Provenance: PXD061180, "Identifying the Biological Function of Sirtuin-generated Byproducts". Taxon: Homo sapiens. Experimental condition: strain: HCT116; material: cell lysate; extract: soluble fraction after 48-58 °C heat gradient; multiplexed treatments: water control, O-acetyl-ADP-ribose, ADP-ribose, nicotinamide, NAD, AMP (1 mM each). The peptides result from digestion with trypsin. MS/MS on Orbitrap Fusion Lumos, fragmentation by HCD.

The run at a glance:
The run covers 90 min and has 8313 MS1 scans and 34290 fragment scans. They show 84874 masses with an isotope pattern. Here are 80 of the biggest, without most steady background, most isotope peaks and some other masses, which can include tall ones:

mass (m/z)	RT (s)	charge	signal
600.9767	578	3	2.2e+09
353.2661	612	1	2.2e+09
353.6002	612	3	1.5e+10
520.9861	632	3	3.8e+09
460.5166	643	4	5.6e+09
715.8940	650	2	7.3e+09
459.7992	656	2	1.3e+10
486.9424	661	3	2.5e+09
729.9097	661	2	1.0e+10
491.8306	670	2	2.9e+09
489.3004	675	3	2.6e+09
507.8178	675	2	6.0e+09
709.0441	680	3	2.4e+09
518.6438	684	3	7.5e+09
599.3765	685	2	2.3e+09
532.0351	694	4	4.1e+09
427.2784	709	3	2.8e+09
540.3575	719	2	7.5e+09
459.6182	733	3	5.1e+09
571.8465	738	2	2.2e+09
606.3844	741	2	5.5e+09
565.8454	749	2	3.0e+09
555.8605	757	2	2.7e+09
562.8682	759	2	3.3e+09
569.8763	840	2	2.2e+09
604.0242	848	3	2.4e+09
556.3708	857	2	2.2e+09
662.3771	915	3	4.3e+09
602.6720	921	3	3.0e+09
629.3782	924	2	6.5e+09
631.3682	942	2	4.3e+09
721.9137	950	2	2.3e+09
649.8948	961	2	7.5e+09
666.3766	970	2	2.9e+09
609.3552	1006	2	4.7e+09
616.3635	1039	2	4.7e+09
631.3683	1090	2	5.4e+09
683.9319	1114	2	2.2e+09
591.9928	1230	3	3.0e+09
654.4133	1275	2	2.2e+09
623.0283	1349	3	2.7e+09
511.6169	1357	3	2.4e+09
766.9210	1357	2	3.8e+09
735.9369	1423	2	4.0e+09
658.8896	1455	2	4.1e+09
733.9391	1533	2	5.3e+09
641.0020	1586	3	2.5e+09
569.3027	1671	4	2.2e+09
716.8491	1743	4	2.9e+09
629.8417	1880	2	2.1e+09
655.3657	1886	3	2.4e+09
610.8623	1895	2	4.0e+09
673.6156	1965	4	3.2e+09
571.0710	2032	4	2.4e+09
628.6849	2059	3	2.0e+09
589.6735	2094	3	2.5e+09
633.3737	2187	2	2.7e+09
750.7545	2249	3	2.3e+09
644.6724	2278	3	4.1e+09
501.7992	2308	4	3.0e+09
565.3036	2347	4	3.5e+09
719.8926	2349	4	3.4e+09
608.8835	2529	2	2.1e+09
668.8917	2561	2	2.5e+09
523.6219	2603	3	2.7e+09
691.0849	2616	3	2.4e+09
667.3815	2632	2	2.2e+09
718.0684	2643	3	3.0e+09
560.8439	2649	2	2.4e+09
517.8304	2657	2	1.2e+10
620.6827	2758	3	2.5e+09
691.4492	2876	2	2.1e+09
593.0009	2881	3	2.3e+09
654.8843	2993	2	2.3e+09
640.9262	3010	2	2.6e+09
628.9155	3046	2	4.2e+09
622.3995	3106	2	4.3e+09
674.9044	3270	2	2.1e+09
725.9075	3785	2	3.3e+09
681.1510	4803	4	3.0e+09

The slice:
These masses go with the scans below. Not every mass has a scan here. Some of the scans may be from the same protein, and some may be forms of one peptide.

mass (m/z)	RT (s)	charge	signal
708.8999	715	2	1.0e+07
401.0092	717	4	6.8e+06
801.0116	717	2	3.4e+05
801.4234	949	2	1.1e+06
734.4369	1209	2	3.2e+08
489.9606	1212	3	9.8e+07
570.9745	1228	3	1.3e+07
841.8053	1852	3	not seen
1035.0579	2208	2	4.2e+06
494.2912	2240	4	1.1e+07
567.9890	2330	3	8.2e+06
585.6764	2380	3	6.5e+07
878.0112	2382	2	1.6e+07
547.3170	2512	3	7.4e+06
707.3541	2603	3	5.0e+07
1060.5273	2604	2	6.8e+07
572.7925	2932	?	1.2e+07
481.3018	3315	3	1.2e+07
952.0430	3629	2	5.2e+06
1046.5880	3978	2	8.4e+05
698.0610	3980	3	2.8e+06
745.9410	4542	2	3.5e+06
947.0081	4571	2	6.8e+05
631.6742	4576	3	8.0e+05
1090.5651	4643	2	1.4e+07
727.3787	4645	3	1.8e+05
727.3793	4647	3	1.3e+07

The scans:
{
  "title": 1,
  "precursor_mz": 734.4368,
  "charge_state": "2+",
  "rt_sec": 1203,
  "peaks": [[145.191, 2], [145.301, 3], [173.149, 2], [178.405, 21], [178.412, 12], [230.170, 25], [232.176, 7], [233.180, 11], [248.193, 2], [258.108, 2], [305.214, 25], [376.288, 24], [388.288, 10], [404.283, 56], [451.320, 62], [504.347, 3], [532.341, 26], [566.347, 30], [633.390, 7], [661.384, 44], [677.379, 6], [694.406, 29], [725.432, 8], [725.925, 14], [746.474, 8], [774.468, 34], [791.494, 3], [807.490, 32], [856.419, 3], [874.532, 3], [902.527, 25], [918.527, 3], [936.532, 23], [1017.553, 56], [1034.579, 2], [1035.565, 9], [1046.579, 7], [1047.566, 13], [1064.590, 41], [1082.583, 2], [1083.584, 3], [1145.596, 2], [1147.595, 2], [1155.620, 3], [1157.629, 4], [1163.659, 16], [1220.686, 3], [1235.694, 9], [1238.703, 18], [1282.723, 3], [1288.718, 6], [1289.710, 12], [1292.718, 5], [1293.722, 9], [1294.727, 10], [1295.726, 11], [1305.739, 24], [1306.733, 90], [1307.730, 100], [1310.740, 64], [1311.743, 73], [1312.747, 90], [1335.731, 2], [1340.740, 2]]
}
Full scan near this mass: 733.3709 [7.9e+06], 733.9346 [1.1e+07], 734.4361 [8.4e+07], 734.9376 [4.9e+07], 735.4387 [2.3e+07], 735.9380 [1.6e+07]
Likeliest peptide: (tmtpro)-VQELQDK(tmtpro)
Confidence: 0.99
Close rivals: n/a
From: Apolipoprotein A-I (APOA1, P15497, Bos taurus), a common contaminant
Identified fragments: y1 (451.320); y2 (566.347); y3 (694.406); y4 (807.490); y5 (936.532); y6 (1064.590); b1 (404.283); b2 (532.341); b3 (661.384); b4 (774.468); b5 (902.527); b6 (1017.553); y3-NH3 (677.379); y5-H2O (918.527); y6-H2O (1046.579); y6-NH3 (1047.566); a1 (376.288); a2 (504.347); a3 (633.390); a4 (746.474); a5 (874.532); p-H2O++ (725.432); p-NH3++ (725.925); internal QE (258.108); intact tag (305.214)

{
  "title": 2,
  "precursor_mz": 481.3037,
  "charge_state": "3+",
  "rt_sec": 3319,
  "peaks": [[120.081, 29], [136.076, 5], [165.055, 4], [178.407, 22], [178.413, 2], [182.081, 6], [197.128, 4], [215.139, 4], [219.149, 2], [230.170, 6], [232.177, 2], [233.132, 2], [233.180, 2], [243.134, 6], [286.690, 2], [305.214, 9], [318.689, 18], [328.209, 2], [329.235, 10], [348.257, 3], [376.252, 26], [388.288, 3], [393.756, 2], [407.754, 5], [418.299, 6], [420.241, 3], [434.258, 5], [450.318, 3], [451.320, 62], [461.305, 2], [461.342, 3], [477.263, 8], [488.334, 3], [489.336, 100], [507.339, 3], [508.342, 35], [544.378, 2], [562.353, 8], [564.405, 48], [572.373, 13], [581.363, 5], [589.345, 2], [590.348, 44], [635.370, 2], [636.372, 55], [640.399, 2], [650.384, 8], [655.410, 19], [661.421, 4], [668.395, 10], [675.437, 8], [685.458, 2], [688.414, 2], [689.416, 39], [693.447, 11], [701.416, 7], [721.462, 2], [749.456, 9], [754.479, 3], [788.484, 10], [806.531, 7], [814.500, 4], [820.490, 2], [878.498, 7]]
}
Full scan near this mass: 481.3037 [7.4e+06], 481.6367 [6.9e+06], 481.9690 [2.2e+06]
Likeliest peptide: (tmtpro)-ALM(ox)LELK(tmtpro)
Confidence: 0.99
Close rivals: n/a
From: Ubiquitin-conjugating enzyme E2 R2 (UBE2R2, Q712K3)
Identified fragments: y1 (451.320); y2 (564.405); y3 (693.447); y4 (806.531); b1 (376.252); b2 (489.336); b3 (636.372); b4 (749.456); b5 (878.498); y3-H2O (675.437); b3-CH4SO (572.373); b4-CH4SO (685.458); b5-CH4SO (814.500); a1 (348.257); a2 (461.342); a4 (721.462); internal LE-CO (215.139); internal LE (243.134); intact tag (305.214)

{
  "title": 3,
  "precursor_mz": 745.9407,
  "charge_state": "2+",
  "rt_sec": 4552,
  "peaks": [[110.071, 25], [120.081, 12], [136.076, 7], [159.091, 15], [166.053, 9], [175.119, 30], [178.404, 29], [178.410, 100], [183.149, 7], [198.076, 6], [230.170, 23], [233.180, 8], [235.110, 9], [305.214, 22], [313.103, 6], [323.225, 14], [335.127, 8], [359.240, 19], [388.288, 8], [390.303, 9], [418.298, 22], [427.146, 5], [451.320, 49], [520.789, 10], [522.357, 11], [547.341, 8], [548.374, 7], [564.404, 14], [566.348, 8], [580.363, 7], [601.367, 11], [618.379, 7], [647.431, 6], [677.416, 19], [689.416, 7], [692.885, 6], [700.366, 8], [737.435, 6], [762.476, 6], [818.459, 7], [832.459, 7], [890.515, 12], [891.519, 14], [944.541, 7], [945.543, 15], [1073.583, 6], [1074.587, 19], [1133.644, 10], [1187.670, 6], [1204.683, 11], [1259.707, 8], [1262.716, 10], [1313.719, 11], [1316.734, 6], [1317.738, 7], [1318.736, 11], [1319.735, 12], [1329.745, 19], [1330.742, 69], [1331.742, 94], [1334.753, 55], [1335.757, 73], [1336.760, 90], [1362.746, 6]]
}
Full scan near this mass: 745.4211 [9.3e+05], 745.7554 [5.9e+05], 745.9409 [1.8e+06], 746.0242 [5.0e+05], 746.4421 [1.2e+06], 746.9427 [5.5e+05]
Likeliest peptide: (tmtpro)-LELTELEAIR
Confidence: 0.90
Close rivals: n/a
From: TBC1 domain family member 2B (TBC1D2B, Q9UPU7)
Identified fragments: y1 (175.119); y3 (359.240); y5 (601.367); y8 (944.541); y9 (1073.583); b1 (418.298); b2 (547.341); b5 (890.515); a1 (390.303); intact tag (305.214); b5 M+1 (891.519)

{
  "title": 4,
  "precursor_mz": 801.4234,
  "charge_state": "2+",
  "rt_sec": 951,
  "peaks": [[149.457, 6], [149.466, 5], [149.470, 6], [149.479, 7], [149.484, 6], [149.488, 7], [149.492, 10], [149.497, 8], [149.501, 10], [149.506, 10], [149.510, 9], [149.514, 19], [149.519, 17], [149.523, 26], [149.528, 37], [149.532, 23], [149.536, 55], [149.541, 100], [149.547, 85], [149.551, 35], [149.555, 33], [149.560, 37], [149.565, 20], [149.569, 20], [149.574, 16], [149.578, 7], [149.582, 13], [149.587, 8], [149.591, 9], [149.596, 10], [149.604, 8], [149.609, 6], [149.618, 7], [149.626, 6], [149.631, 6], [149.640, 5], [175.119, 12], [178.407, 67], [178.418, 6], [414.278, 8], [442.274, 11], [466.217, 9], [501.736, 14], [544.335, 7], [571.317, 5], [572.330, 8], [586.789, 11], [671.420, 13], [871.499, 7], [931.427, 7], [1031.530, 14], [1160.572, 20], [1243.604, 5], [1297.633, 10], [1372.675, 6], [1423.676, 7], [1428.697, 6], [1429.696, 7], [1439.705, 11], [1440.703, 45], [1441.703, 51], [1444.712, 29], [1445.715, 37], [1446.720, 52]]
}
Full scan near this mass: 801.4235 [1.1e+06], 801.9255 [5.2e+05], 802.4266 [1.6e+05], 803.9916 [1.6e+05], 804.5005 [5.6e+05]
Likeliest peptide: (tmtpro)-HEC(cam)AEALGAIAR
Confidence: 0.90
Close rivals: n/a
From: Deoxyhypusine hydroxylase (DOHH, Q9BU89)
Identified fragments: y1 (175.119); y7 (671.420); y9 (871.499); y10 (1031.530); y11 (1160.572); b1 (442.274); b2 (571.317); b5 (931.427); b6++ (501.736); b8++ (586.789); b9 (1243.604); a1 (414.278)

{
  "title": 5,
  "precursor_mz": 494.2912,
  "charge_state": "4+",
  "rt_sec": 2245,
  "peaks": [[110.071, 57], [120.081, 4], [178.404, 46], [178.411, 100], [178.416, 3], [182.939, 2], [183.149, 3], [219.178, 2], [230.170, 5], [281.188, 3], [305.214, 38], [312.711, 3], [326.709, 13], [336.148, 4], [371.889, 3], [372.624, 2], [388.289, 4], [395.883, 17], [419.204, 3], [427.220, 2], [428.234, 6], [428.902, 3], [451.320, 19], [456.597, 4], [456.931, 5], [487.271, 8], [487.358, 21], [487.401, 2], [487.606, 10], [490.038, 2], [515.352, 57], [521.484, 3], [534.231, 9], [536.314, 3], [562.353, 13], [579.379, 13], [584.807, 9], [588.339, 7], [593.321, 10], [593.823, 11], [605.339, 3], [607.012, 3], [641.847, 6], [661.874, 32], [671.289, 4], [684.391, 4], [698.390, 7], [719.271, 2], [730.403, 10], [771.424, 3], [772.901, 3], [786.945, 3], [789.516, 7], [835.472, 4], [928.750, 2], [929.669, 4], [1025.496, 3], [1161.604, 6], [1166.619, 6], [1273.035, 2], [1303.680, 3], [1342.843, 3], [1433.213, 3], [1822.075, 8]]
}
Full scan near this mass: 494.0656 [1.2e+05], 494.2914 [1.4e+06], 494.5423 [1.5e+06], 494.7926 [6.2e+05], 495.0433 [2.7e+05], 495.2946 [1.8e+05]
Likeliest peptide: (tmtpro)-PLHFDRDPLQK(tmtpro)
Confidence: 0.99
Close rivals: n/a
From: GMP synthase [glutamine-hydrolyzing] (GMPS, P49915)
Identified fragments: y1 (451.320); y2 (579.379); y4 (789.516); y7++ (588.339); y8++ (661.874); y9++ (730.403); y9+++ (487.271); y10++ (786.945); b2 (515.352); b3++ (326.709); b7++ (593.321); b7+++ (395.883); b8++ (641.847); b8+++ (428.234); b9++ (698.390); y2-NH3 (562.353); b7-NH3++ (584.807); a2 (487.358); p-NH3++++ (490.038); internal FDR (419.204); internal FDRD (534.231); H immonium (110.071); F immonium (120.081); intact tag (305.214); y9+++ M+1 (487.606); b7++ M+1 (593.823)

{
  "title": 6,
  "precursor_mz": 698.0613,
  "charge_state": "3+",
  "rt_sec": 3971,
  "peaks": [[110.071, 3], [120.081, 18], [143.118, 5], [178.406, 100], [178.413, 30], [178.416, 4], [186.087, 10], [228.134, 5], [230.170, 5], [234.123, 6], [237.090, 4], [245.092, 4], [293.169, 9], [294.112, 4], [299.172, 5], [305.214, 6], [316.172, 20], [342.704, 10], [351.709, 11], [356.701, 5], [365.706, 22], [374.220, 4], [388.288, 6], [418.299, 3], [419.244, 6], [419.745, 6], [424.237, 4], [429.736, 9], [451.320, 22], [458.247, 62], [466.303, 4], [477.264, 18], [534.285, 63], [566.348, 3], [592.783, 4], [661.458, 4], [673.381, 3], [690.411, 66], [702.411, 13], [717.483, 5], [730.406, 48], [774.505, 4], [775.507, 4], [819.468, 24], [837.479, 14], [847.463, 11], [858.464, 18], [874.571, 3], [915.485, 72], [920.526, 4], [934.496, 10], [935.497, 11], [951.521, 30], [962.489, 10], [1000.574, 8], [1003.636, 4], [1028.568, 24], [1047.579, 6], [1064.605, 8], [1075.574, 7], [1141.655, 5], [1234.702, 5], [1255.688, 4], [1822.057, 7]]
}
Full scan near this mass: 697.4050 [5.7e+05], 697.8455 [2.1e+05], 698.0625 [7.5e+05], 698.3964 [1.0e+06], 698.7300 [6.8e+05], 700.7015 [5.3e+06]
Likeliest peptide: (tmtpro)-GDGPVQGIINFE(-h2o)QK(tmtpro)
Confidence: 0.90
Close rivals: n/a
From: Superoxide dismutase [Cu-Zn] (SOD1, P00441)
Identified fragments: y1 (451.320); y3 (690.411); y4 (837.479); y4++ (419.244); y5 (951.521); y6 (1064.605); y8 (1234.702); b2 (477.264); b3 (534.285); b5 (730.406); b6 (858.464); b7 (915.485); b8 (1028.568); b9 (1141.655); b10 (1255.688); y3-NH3 (673.381); y4-H2O (819.468); y5-NH3 (934.496); y6-NH3 (1047.579); a5 (702.411); a8 (1000.574); internal QG (186.087); internal VQ (228.134); internal QGI (299.172); F immonium (120.081); intact tag (305.214); y4++ M+1 (419.745); y5-NH3 M+1 (935.497)

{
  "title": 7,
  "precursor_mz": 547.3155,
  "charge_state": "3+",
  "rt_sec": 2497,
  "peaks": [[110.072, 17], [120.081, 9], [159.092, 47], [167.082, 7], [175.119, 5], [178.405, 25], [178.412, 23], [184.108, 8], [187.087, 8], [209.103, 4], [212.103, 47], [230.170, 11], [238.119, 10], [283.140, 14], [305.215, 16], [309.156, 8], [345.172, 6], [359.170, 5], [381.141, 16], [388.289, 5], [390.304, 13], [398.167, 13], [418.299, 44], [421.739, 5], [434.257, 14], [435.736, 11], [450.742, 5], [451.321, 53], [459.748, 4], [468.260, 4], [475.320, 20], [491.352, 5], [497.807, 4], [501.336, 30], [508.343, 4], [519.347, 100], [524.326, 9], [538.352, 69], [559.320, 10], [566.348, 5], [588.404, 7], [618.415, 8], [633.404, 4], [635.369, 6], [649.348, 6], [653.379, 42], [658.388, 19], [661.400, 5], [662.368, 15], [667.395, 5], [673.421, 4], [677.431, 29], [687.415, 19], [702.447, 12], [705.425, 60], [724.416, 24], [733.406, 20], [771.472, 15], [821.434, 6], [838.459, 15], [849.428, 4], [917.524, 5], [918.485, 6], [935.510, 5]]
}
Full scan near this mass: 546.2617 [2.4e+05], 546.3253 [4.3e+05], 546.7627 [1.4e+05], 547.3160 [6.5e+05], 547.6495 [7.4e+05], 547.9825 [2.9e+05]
Likeliest peptide: (tmtpro)-LTWPNADSK(tmtpro)
Confidence: 0.99
Close rivals: n/a
From: Sodium-dependent phosphate transporter 1 (SLC20A1, Q8WUM9)
Identified fragments: y1 (451.321); y2 (538.352); y3 (653.379); y4 (724.416); y5 (838.459); y6 (935.510); y6++ (468.260); b1 (418.299); b2 (519.347); b3 (705.425); y3-H2O (635.369); y5-NH3 (821.434); y6-NH3 (918.485); y6-NH3++ (459.748); b2-H2O (501.336); b3-H2O (687.415); a1 (390.304); a2 (491.352); a3 (677.431); internal PN-CO (184.108); internal PN (212.103); internal PNA (283.140); internal PNAD (398.167); W immonium (159.092); intact tag (305.215)

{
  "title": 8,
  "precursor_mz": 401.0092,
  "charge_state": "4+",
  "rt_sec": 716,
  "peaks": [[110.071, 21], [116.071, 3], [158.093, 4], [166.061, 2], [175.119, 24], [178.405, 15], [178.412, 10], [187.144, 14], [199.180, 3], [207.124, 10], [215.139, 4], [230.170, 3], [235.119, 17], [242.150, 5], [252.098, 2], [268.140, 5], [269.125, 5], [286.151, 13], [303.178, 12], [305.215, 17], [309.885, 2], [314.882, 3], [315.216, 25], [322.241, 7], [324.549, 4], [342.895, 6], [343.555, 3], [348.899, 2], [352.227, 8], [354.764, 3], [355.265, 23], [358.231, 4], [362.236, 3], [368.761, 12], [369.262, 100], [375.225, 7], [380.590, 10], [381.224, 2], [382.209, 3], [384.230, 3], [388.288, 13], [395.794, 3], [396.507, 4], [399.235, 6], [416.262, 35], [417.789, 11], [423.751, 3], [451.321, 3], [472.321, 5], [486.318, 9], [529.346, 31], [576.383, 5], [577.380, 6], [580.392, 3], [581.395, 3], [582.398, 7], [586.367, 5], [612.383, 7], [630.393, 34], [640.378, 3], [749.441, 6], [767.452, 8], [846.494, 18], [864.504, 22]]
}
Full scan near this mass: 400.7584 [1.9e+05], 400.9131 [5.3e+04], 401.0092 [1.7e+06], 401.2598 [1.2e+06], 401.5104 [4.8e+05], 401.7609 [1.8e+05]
Likeliest peptide: (tmtpro)-K(tmtpro)PHTLLQR
Confidence: 0.99
Close rivals: n/a
From: GMP synthase [glutamine-hydrolyzing] (GMPS, P49915)
Identified fragments: y1 (175.119); y2 (303.178); y3 (416.262); y4 (529.346); y5 (630.393); y6 (767.452); y6++ (384.230); y7 (864.504); b1++ (369.262); b2++ (417.789); b3++ (486.318); b3+++ (324.549); b4+++ (358.231); y1-NH3 (158.093); y2-NH3 (286.151); y3-NH3 (399.235); y5-H2O (612.383); y6-H2O (749.441); y6-H2O++ (375.225); y7-H2O (846.494); y7-H2O++ (423.751); p-H2O++++ (396.507); internal TL-CO (187.144); internal PH-CO (207.124); internal TL (215.139); internal PH (235.119); internal LQ (242.150); H immonium (110.071); intact tag (305.215)

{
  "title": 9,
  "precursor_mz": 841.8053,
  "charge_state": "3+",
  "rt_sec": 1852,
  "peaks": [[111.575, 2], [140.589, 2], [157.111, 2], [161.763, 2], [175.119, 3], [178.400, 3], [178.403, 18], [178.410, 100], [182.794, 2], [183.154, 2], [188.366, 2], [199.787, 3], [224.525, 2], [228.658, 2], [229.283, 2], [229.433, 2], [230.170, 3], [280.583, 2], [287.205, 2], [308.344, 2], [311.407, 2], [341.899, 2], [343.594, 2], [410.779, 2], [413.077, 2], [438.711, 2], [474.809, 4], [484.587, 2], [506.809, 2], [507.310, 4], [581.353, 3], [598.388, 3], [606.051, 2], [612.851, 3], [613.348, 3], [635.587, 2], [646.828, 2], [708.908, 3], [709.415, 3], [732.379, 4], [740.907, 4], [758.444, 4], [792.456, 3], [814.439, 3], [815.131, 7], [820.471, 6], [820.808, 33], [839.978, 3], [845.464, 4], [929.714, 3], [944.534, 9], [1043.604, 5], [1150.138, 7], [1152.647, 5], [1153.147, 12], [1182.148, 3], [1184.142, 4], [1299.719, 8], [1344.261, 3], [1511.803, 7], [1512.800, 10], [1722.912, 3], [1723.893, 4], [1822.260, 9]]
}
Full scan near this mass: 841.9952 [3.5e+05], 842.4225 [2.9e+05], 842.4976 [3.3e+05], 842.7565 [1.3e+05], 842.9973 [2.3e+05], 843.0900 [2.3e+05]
Likeliest peptide: (tmtpro)-K(tmtpro)M(ox)QPDQQVVINC(cam)AIVR
Confidence: 0.90
Close rivals: n/a
From: Vasodilator-stimulated phosphoprotein (VASP, P50552)
Identified fragments: y1 (175.119); y6 (732.379); y7 (845.464); y8 (944.534); y9 (1043.604); y11 (1299.719); y13 (1511.803); b3++ (506.809); b5++ (612.851); b7++ (740.907); b9++ (839.978); p-CH4SO+++ (820.471); b5++ M+1 (613.348); y13 M+1 (1512.800)

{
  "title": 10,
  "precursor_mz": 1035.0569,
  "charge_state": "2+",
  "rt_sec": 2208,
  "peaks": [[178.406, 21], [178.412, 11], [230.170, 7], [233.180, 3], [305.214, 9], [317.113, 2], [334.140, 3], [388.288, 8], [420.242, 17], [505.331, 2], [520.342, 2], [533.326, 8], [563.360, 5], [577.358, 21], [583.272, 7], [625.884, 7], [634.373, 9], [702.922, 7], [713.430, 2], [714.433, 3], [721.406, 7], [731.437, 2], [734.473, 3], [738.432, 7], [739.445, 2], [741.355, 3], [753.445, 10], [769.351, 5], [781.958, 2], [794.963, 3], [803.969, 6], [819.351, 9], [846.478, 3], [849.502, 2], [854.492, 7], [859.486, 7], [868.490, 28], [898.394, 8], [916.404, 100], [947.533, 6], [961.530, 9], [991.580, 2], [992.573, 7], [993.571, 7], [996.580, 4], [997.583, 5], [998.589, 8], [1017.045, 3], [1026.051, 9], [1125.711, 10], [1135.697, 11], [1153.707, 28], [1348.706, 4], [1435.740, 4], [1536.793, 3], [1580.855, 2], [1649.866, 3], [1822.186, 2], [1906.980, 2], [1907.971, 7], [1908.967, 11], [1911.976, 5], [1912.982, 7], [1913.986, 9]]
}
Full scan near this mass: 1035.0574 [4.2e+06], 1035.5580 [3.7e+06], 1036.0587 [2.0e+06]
Likeliest peptide: (tmtpro)-DLTSK(tmtpro)PPGTTEWE
Confidence: 0.99
Close rivals: n/a
From: GMP synthase [glutamine-hydrolyzing] (GMPS, P49915)
Identified fragments: y2 (334.140); y7 (819.351); y8 (916.404); y9 (1348.706); y10 (1435.740); y11 (1536.793); y12 (1649.866); b1 (420.242); b2 (533.326); b3 (634.373); b4 (721.406); b5 (1153.707); b6++ (625.884); b8++ (702.922); b9++ (753.445); b10++ (803.969); b11++ (868.490); b12++ (961.530); y8-H2O (898.394); b5-H2O (1135.697); b10-H2O++ (794.963); b11-H2O++ (859.486); a2 (505.331); a5 (1125.711); p-H2O++ (1026.051); internal SK(tmtpro) (520.342); internal PPGTTE (583.272); internal LTSK(tmtpro) (734.473); intact tag (305.214)

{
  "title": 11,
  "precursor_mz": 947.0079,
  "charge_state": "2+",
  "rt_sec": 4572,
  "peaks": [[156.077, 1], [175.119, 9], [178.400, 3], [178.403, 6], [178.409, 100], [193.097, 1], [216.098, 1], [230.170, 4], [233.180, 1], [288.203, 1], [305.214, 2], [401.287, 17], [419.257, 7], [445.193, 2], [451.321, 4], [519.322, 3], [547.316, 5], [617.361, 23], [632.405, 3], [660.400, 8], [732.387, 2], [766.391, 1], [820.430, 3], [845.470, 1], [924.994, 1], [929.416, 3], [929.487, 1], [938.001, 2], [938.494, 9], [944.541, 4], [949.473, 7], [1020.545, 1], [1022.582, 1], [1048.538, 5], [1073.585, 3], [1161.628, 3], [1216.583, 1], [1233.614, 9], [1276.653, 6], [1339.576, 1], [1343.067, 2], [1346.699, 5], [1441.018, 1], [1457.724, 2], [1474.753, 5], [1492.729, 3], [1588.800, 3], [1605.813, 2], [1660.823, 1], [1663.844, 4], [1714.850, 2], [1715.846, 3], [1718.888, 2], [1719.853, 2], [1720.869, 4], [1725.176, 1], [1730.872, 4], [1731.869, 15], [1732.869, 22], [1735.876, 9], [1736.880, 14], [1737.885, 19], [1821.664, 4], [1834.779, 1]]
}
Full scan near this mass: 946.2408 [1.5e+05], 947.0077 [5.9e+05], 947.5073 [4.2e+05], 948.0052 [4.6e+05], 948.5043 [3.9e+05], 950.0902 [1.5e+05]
Likeliest peptide: (tmtpro)-NQIC(cam)EVLDTDLIR
Confidence: 0.99
Close rivals: n/a
From: T-complex protein 11-like protein 2 (TCP11L2, Q8N4U5)
Identified fragments: y1 (175.119); y2 (288.203); y3 (401.287); y5 (617.361); y6 (732.387); y7 (845.470); y8 (944.541); y9 (1073.585); y10 (1233.614); y11 (1346.699); y12 (1474.753); b1 (419.257); b2 (547.316); b3 (660.400); b4 (820.430); b5 (949.473); b6 (1048.538); b7 (1161.628); b8 (1276.653); b10 (1492.729); b11 (1605.813); b12 (1718.888); y10-NH3 (1216.583); y12-NH3 (1457.724); a2 (519.322); a3 (632.405); a6 (1020.545); p-H2O++ (938.001); p-NH3++ (938.494); internal LDTD (445.193); intact tag (305.214)

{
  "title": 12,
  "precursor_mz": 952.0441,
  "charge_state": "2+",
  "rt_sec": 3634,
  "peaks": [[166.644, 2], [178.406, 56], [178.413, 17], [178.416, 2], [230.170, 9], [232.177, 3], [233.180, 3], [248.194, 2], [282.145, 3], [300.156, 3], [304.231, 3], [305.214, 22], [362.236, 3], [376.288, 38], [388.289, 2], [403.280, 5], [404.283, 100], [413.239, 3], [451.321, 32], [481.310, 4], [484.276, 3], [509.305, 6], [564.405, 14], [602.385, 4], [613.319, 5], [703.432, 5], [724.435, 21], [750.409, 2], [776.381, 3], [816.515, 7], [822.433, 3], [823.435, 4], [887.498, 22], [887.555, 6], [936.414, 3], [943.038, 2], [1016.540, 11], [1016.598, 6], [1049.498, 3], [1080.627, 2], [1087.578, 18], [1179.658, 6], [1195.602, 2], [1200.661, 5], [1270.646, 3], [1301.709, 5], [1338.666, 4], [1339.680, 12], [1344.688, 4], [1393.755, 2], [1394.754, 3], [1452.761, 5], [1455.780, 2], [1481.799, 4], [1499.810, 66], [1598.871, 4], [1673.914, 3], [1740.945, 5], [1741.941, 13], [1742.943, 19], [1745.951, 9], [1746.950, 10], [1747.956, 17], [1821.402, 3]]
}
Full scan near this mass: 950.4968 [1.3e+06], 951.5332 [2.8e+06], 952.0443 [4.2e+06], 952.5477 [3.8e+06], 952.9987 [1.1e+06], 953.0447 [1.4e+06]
Likeliest peptide: (tmtpro)-VPTTLAEYC(cam)IK(tmtpro)
Confidence: 0.99
Close rivals: n/a
From: Ubiquitin-conjugating enzyme E2 R2 (UBE2R2, Q712K3)
Identified fragments: y1 (451.321); y2 (564.405); y3 (724.435); y4 (887.498); y5 (1016.540); y6 (1087.578); y7 (1200.661); y8 (1301.709); y10 (1499.810); y10++ (750.409); b1 (404.283); b3 (602.385); b4 (703.432); b5 (816.515); b6 (887.555); b7 (1016.598); b8 (1179.658); b9 (1339.680); b10 (1452.761); y10-H2O (1481.799); a1 (376.288); p-H2O++ (943.038); internal PTT-H2O (282.145); internal PTT (300.156); internal PTTL (413.239); internal PTTLA (484.276); internal PTTLAE (613.319); intact tag (305.214)

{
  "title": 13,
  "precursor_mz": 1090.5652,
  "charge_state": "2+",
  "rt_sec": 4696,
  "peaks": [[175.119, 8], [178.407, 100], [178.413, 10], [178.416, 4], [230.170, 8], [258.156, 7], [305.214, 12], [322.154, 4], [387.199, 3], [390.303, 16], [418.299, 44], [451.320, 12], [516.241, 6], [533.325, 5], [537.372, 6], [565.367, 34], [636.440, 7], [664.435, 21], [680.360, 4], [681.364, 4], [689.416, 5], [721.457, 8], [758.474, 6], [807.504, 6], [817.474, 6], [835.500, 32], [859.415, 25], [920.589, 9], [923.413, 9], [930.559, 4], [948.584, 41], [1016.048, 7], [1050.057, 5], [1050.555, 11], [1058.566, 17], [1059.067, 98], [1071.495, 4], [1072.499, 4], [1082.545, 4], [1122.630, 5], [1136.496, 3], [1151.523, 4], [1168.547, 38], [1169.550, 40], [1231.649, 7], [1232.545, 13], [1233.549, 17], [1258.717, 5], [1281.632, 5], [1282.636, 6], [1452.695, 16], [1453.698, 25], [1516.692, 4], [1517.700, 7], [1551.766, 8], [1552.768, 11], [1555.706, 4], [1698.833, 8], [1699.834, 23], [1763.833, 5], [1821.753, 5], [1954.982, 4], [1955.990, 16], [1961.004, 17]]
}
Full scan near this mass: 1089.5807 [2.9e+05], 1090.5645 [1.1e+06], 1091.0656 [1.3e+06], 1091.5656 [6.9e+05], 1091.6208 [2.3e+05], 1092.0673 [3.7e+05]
Likeliest peptide: (tmtpro)-LFVGNLPPDITEEEM(ox)R
Confidence: 0.99
Close rivals: n/a
From: Non-POU domain-containing octamer-binding protein (NONO, Q15233)
Identified fragments: y1 (175.119); y2 (322.154); y7 (923.413); y10 (1232.545); y13 (1516.692); b1 (418.299); b2 (565.367); b3 (664.435); b4 (721.457); b5 (835.500); b6 (948.584); y2-CH4SO (258.156); y3-CH4SO (387.199); y4-CH4SO (516.241); y7-CH4SO (859.415); y9-CH4SO (1071.495); y10-CH4SO (1168.547); y11-CH4SO (1281.632); y13-CH4SO (1452.695); y14-CH4SO (1551.766); y15-CH4SO (1698.833); a1 (390.303); a2 (537.372); a3 (636.440); a5 (807.504); a6 (920.589); p-CH4SO++ (1058.566); intact tag (305.214); y9-CH4SO M+1 (1072.499); y10-CH4SO M+1 (1169.550); y10 M+1 (1233.549); y11-CH4SO M+1 (1282.636); y13-CH4SO M+1 (1453.698); y13 M+1 (1517.700); y14-CH4SO M+1 (1552.768)

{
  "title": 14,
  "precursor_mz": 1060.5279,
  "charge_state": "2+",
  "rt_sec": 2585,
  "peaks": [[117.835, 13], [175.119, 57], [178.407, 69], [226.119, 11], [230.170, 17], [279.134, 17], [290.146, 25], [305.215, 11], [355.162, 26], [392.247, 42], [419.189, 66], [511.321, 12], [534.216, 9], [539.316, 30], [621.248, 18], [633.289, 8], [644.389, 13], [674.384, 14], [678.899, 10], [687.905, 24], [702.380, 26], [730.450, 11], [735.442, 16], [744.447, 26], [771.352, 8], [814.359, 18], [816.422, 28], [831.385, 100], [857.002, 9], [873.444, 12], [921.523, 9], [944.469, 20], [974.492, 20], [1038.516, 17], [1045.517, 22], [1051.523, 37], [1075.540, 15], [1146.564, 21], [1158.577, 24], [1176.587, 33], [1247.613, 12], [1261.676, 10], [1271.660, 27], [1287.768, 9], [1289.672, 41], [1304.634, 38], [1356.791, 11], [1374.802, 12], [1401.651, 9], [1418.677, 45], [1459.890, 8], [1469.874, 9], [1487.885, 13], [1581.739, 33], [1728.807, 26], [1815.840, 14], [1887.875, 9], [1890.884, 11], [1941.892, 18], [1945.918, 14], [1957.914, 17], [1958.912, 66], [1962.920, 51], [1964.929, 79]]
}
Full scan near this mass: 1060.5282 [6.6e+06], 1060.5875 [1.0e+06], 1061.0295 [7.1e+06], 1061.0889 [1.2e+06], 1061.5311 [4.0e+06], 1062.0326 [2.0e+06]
Likeliest peptide: (tmtpro)-SFYNGTTTLPISDEDR
Confidence: 0.99
Close rivals: n/a
From: GMP synthase [glutamine-hydrolyzing] (GMPS, P49915)
Identified fragments: y1 (175.119); y2 (290.146); y3 (419.189); y4 (534.216); y5 (621.248); y7 (831.385); y8 (944.469); y9 (1045.517); y10 (1146.564); y11 (1247.613); y12 (1304.634); y13 (1418.677); y14 (1581.739); y15 (1728.807); b1 (392.247); b2 (539.316); b3 (702.380); b4 (816.422); b5 (873.444); b6 (974.492); b7 (1075.540); b8 (1176.587); b9 (1289.672); y7-NH3 (814.359); y13-NH3 (1401.651); b8-H2O (1158.577); b9-H2O (1271.660); a2 (511.321); a3 (674.384); a9 (1261.676); p-H2O++ (1051.523); intact tag (305.215)

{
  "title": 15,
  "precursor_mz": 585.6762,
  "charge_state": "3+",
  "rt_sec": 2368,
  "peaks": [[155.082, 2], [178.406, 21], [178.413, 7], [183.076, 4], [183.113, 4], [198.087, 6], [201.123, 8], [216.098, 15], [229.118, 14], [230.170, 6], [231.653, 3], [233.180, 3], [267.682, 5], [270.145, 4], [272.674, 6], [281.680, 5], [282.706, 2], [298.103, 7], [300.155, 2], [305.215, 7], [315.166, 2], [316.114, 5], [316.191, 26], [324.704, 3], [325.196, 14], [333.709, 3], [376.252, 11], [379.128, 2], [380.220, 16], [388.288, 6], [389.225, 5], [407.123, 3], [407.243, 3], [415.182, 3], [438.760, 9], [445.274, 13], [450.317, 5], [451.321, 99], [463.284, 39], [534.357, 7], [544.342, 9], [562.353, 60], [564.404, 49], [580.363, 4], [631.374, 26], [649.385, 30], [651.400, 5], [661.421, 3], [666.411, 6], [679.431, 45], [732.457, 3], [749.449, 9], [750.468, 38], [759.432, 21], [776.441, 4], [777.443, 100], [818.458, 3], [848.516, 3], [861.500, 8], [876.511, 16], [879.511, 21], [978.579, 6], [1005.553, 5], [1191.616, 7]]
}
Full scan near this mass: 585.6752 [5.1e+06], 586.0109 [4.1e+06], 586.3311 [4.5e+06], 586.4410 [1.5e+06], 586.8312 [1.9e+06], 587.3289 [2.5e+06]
Likeliest peptide: (tmtpro)-ASVSQVEADLK(tmtpro)
Confidence: 0.99
Close rivals: n/a
From: Cytoskeleton-associated protein 4 (CKAP4, Q07065)
Identified fragments: y1 (451.321); y2 (564.404); y2++ (282.706); y3 (679.431); y4 (750.468); y5 (879.511); y6 (978.579); b1 (376.252); b2 (463.284); b3 (562.353); b4 (649.385); b5 (777.443); b6 (876.511); b7 (1005.553); b9 (1191.616); y3-H2O (661.421); y4-H2O (732.457); y5-H2O (861.500); b2-H2O (445.274); b3-H2O (544.342); b4-H2O (631.374); b5-H2O (759.432); a3 (534.357); a5 (749.449); a6 (848.516); internal SQ-H2O (198.087); internal VE-CO (201.123); internal SQ (216.098); internal VE (229.118); internal EAD-H2O (298.103); internal VEA (300.155); internal VSQ (315.166); internal EAD (316.114); internal VEAD (415.182); intact tag (305.215)

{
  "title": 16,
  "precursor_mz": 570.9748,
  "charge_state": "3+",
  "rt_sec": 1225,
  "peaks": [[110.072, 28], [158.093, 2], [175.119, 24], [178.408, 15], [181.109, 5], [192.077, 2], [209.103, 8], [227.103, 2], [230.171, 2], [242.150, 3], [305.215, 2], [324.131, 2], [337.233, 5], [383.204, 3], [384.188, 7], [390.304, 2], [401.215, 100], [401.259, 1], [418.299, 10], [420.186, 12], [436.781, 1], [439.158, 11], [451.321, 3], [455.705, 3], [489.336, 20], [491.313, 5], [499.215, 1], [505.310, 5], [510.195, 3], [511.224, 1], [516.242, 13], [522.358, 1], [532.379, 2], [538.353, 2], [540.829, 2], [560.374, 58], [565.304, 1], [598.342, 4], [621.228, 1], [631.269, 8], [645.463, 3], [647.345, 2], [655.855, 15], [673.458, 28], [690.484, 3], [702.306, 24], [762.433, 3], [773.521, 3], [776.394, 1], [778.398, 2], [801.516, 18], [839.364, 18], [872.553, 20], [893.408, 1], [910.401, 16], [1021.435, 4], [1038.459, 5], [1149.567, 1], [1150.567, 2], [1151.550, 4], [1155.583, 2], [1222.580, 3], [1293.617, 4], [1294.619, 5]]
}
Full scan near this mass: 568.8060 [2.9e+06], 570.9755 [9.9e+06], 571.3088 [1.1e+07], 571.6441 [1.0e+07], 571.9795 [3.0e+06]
Likeliest peptide: (tmtpro)-LAALQAHADDPER
Confidence: 0.99
Close rivals: n/a
From: Deoxyhypusine hydroxylase (DOHH, Q9BU89)
Identified fragments: y1 (175.119); y3 (401.215); y4 (516.242); y5 (631.269); y6 (702.306); y7 (839.364); y7++ (420.186); y8 (910.401); y8++ (455.705); y9 (1038.459); y10 (1151.550); y11 (1222.580); y12 (1293.617); b1 (418.299); b2 (489.336); b3 (560.374); b4 (673.458); b5 (801.516); b6 (872.553); b7++ (505.310); b8++ (540.829); b9++ (598.342); b10++ (655.855); y1-NH3 (158.093); y3-H2O (383.204); y3-NH3 (384.188); y4-NH3 (499.215); y9-NH3 (1021.435); y9-NH3++ (511.224); b10-NH3++ (647.345); a1 (390.304); a3 (532.379); a4 (645.463); a5 (773.521); p-NH3+++ (565.304); internal AH-CO (181.109); internal AH (209.103); internal PE (227.103); internal LQ (242.150); internal HAD (324.131); internal HADD (439.158); H immonium (110.072); intact tag (305.215); y12 M+1 (1294.619)

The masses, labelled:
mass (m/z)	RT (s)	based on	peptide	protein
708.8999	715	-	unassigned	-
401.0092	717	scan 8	(tmtpro)-K(tmtpro)PHTLLQR	GMPS
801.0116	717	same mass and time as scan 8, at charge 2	(tmtpro)-K(tmtpro)PHTLLQR	GMPS
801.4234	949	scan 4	(tmtpro)-HEC(cam)AEALGAIAR	DOHH
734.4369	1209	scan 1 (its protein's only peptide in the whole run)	(tmtpro)-VQELQDK(tmtpro)	APOA1 of Bos taurus, a contaminant (rests on one peptide)
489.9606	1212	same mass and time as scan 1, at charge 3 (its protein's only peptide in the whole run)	(tmtpro)-VQELQDK(tmtpro)	APOA1 of Bos taurus, a contaminant (rests on one peptide)
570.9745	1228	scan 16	(tmtpro)-LAALQAHADDPER	DOHH
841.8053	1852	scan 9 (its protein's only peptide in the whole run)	(tmtpro)-K(tmtpro)M(ox)QPDQQVVINC(cam)AIVR	VASP (rests on one peptide)
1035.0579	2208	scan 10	(tmtpro)-DLTSK(tmtpro)PPGTTEWE	GMPS
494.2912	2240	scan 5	(tmtpro)-PLHFDRDPLQK(tmtpro)	GMPS
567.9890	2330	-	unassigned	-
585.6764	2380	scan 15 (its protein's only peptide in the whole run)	(tmtpro)-ASVSQVEADLK(tmtpro)	CKAP4 (rests on one peptide)
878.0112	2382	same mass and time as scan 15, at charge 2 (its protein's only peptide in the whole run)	(tmtpro)-ASVSQVEADLK(tmtpro)	CKAP4 (rests on one peptide)
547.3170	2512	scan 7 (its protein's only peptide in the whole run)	(tmtpro)-LTWPNADSK(tmtpro)	SLC20A1 (rests on one peptide)
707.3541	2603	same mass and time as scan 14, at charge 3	(tmtpro)-SFYNGTTTLPISDEDR	GMPS
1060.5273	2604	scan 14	(tmtpro)-SFYNGTTTLPISDEDR	GMPS
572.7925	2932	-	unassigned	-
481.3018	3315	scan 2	(tmtpro)-ALM(ox)LELK(tmtpro)	UBE2R2
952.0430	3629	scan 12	(tmtpro)-VPTTLAEYC(cam)IK(tmtpro)	UBE2R2
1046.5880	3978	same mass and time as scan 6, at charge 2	(tmtpro)-GDGPVQGIINFE(-h2o)QK(tmtpro)	SOD1
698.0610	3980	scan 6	(tmtpro)-GDGPVQGIINFE(-h2o)QK(tmtpro)	SOD1
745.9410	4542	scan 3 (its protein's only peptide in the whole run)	(tmtpro)-LELTELEAIR	TBC1D2B (rests on one peptide)
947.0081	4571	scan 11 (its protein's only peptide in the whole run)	(tmtpro)-NQIC(cam)EVLDTDLIR	TCP11L2 (rests on one peptide)
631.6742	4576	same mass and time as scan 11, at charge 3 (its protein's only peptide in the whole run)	(tmtpro)-NQIC(cam)EVLDTDLIR	TCP11L2 (rests on one peptide)
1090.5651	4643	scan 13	(tmtpro)-LFVGNLPPDITEEEM(ox)R	NONO
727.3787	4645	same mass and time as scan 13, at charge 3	(tmtpro)-LFVGNLPPDITEEEM(ox)R	NONO
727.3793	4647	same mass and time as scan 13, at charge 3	(tmtpro)-LFVGNLPPDITEEEM(ox)R	NONO

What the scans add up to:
- Scans 2 and 12: 2 peptides of Ubiquitin-conjugating enzyme E2 R2 (UBE2R2, Q712K3). These scans cover residues 12-18 and 183-193 of its 238 residues.
- Scans 4 and 16: 2 peptides of Deoxyhypusine hydroxylase (DOHH, Q9BU89). These scans cover residues 240-251 and 255-267 of its 302 residues.
- Scans 5, 8, 10 and 14: 4 peptides of GMP synthase [glutamine-hydrolyzing] (GMPS, P49915). These scans cover residues 302-317, 478-485, 617-627 and 681-693 of its 693 residues.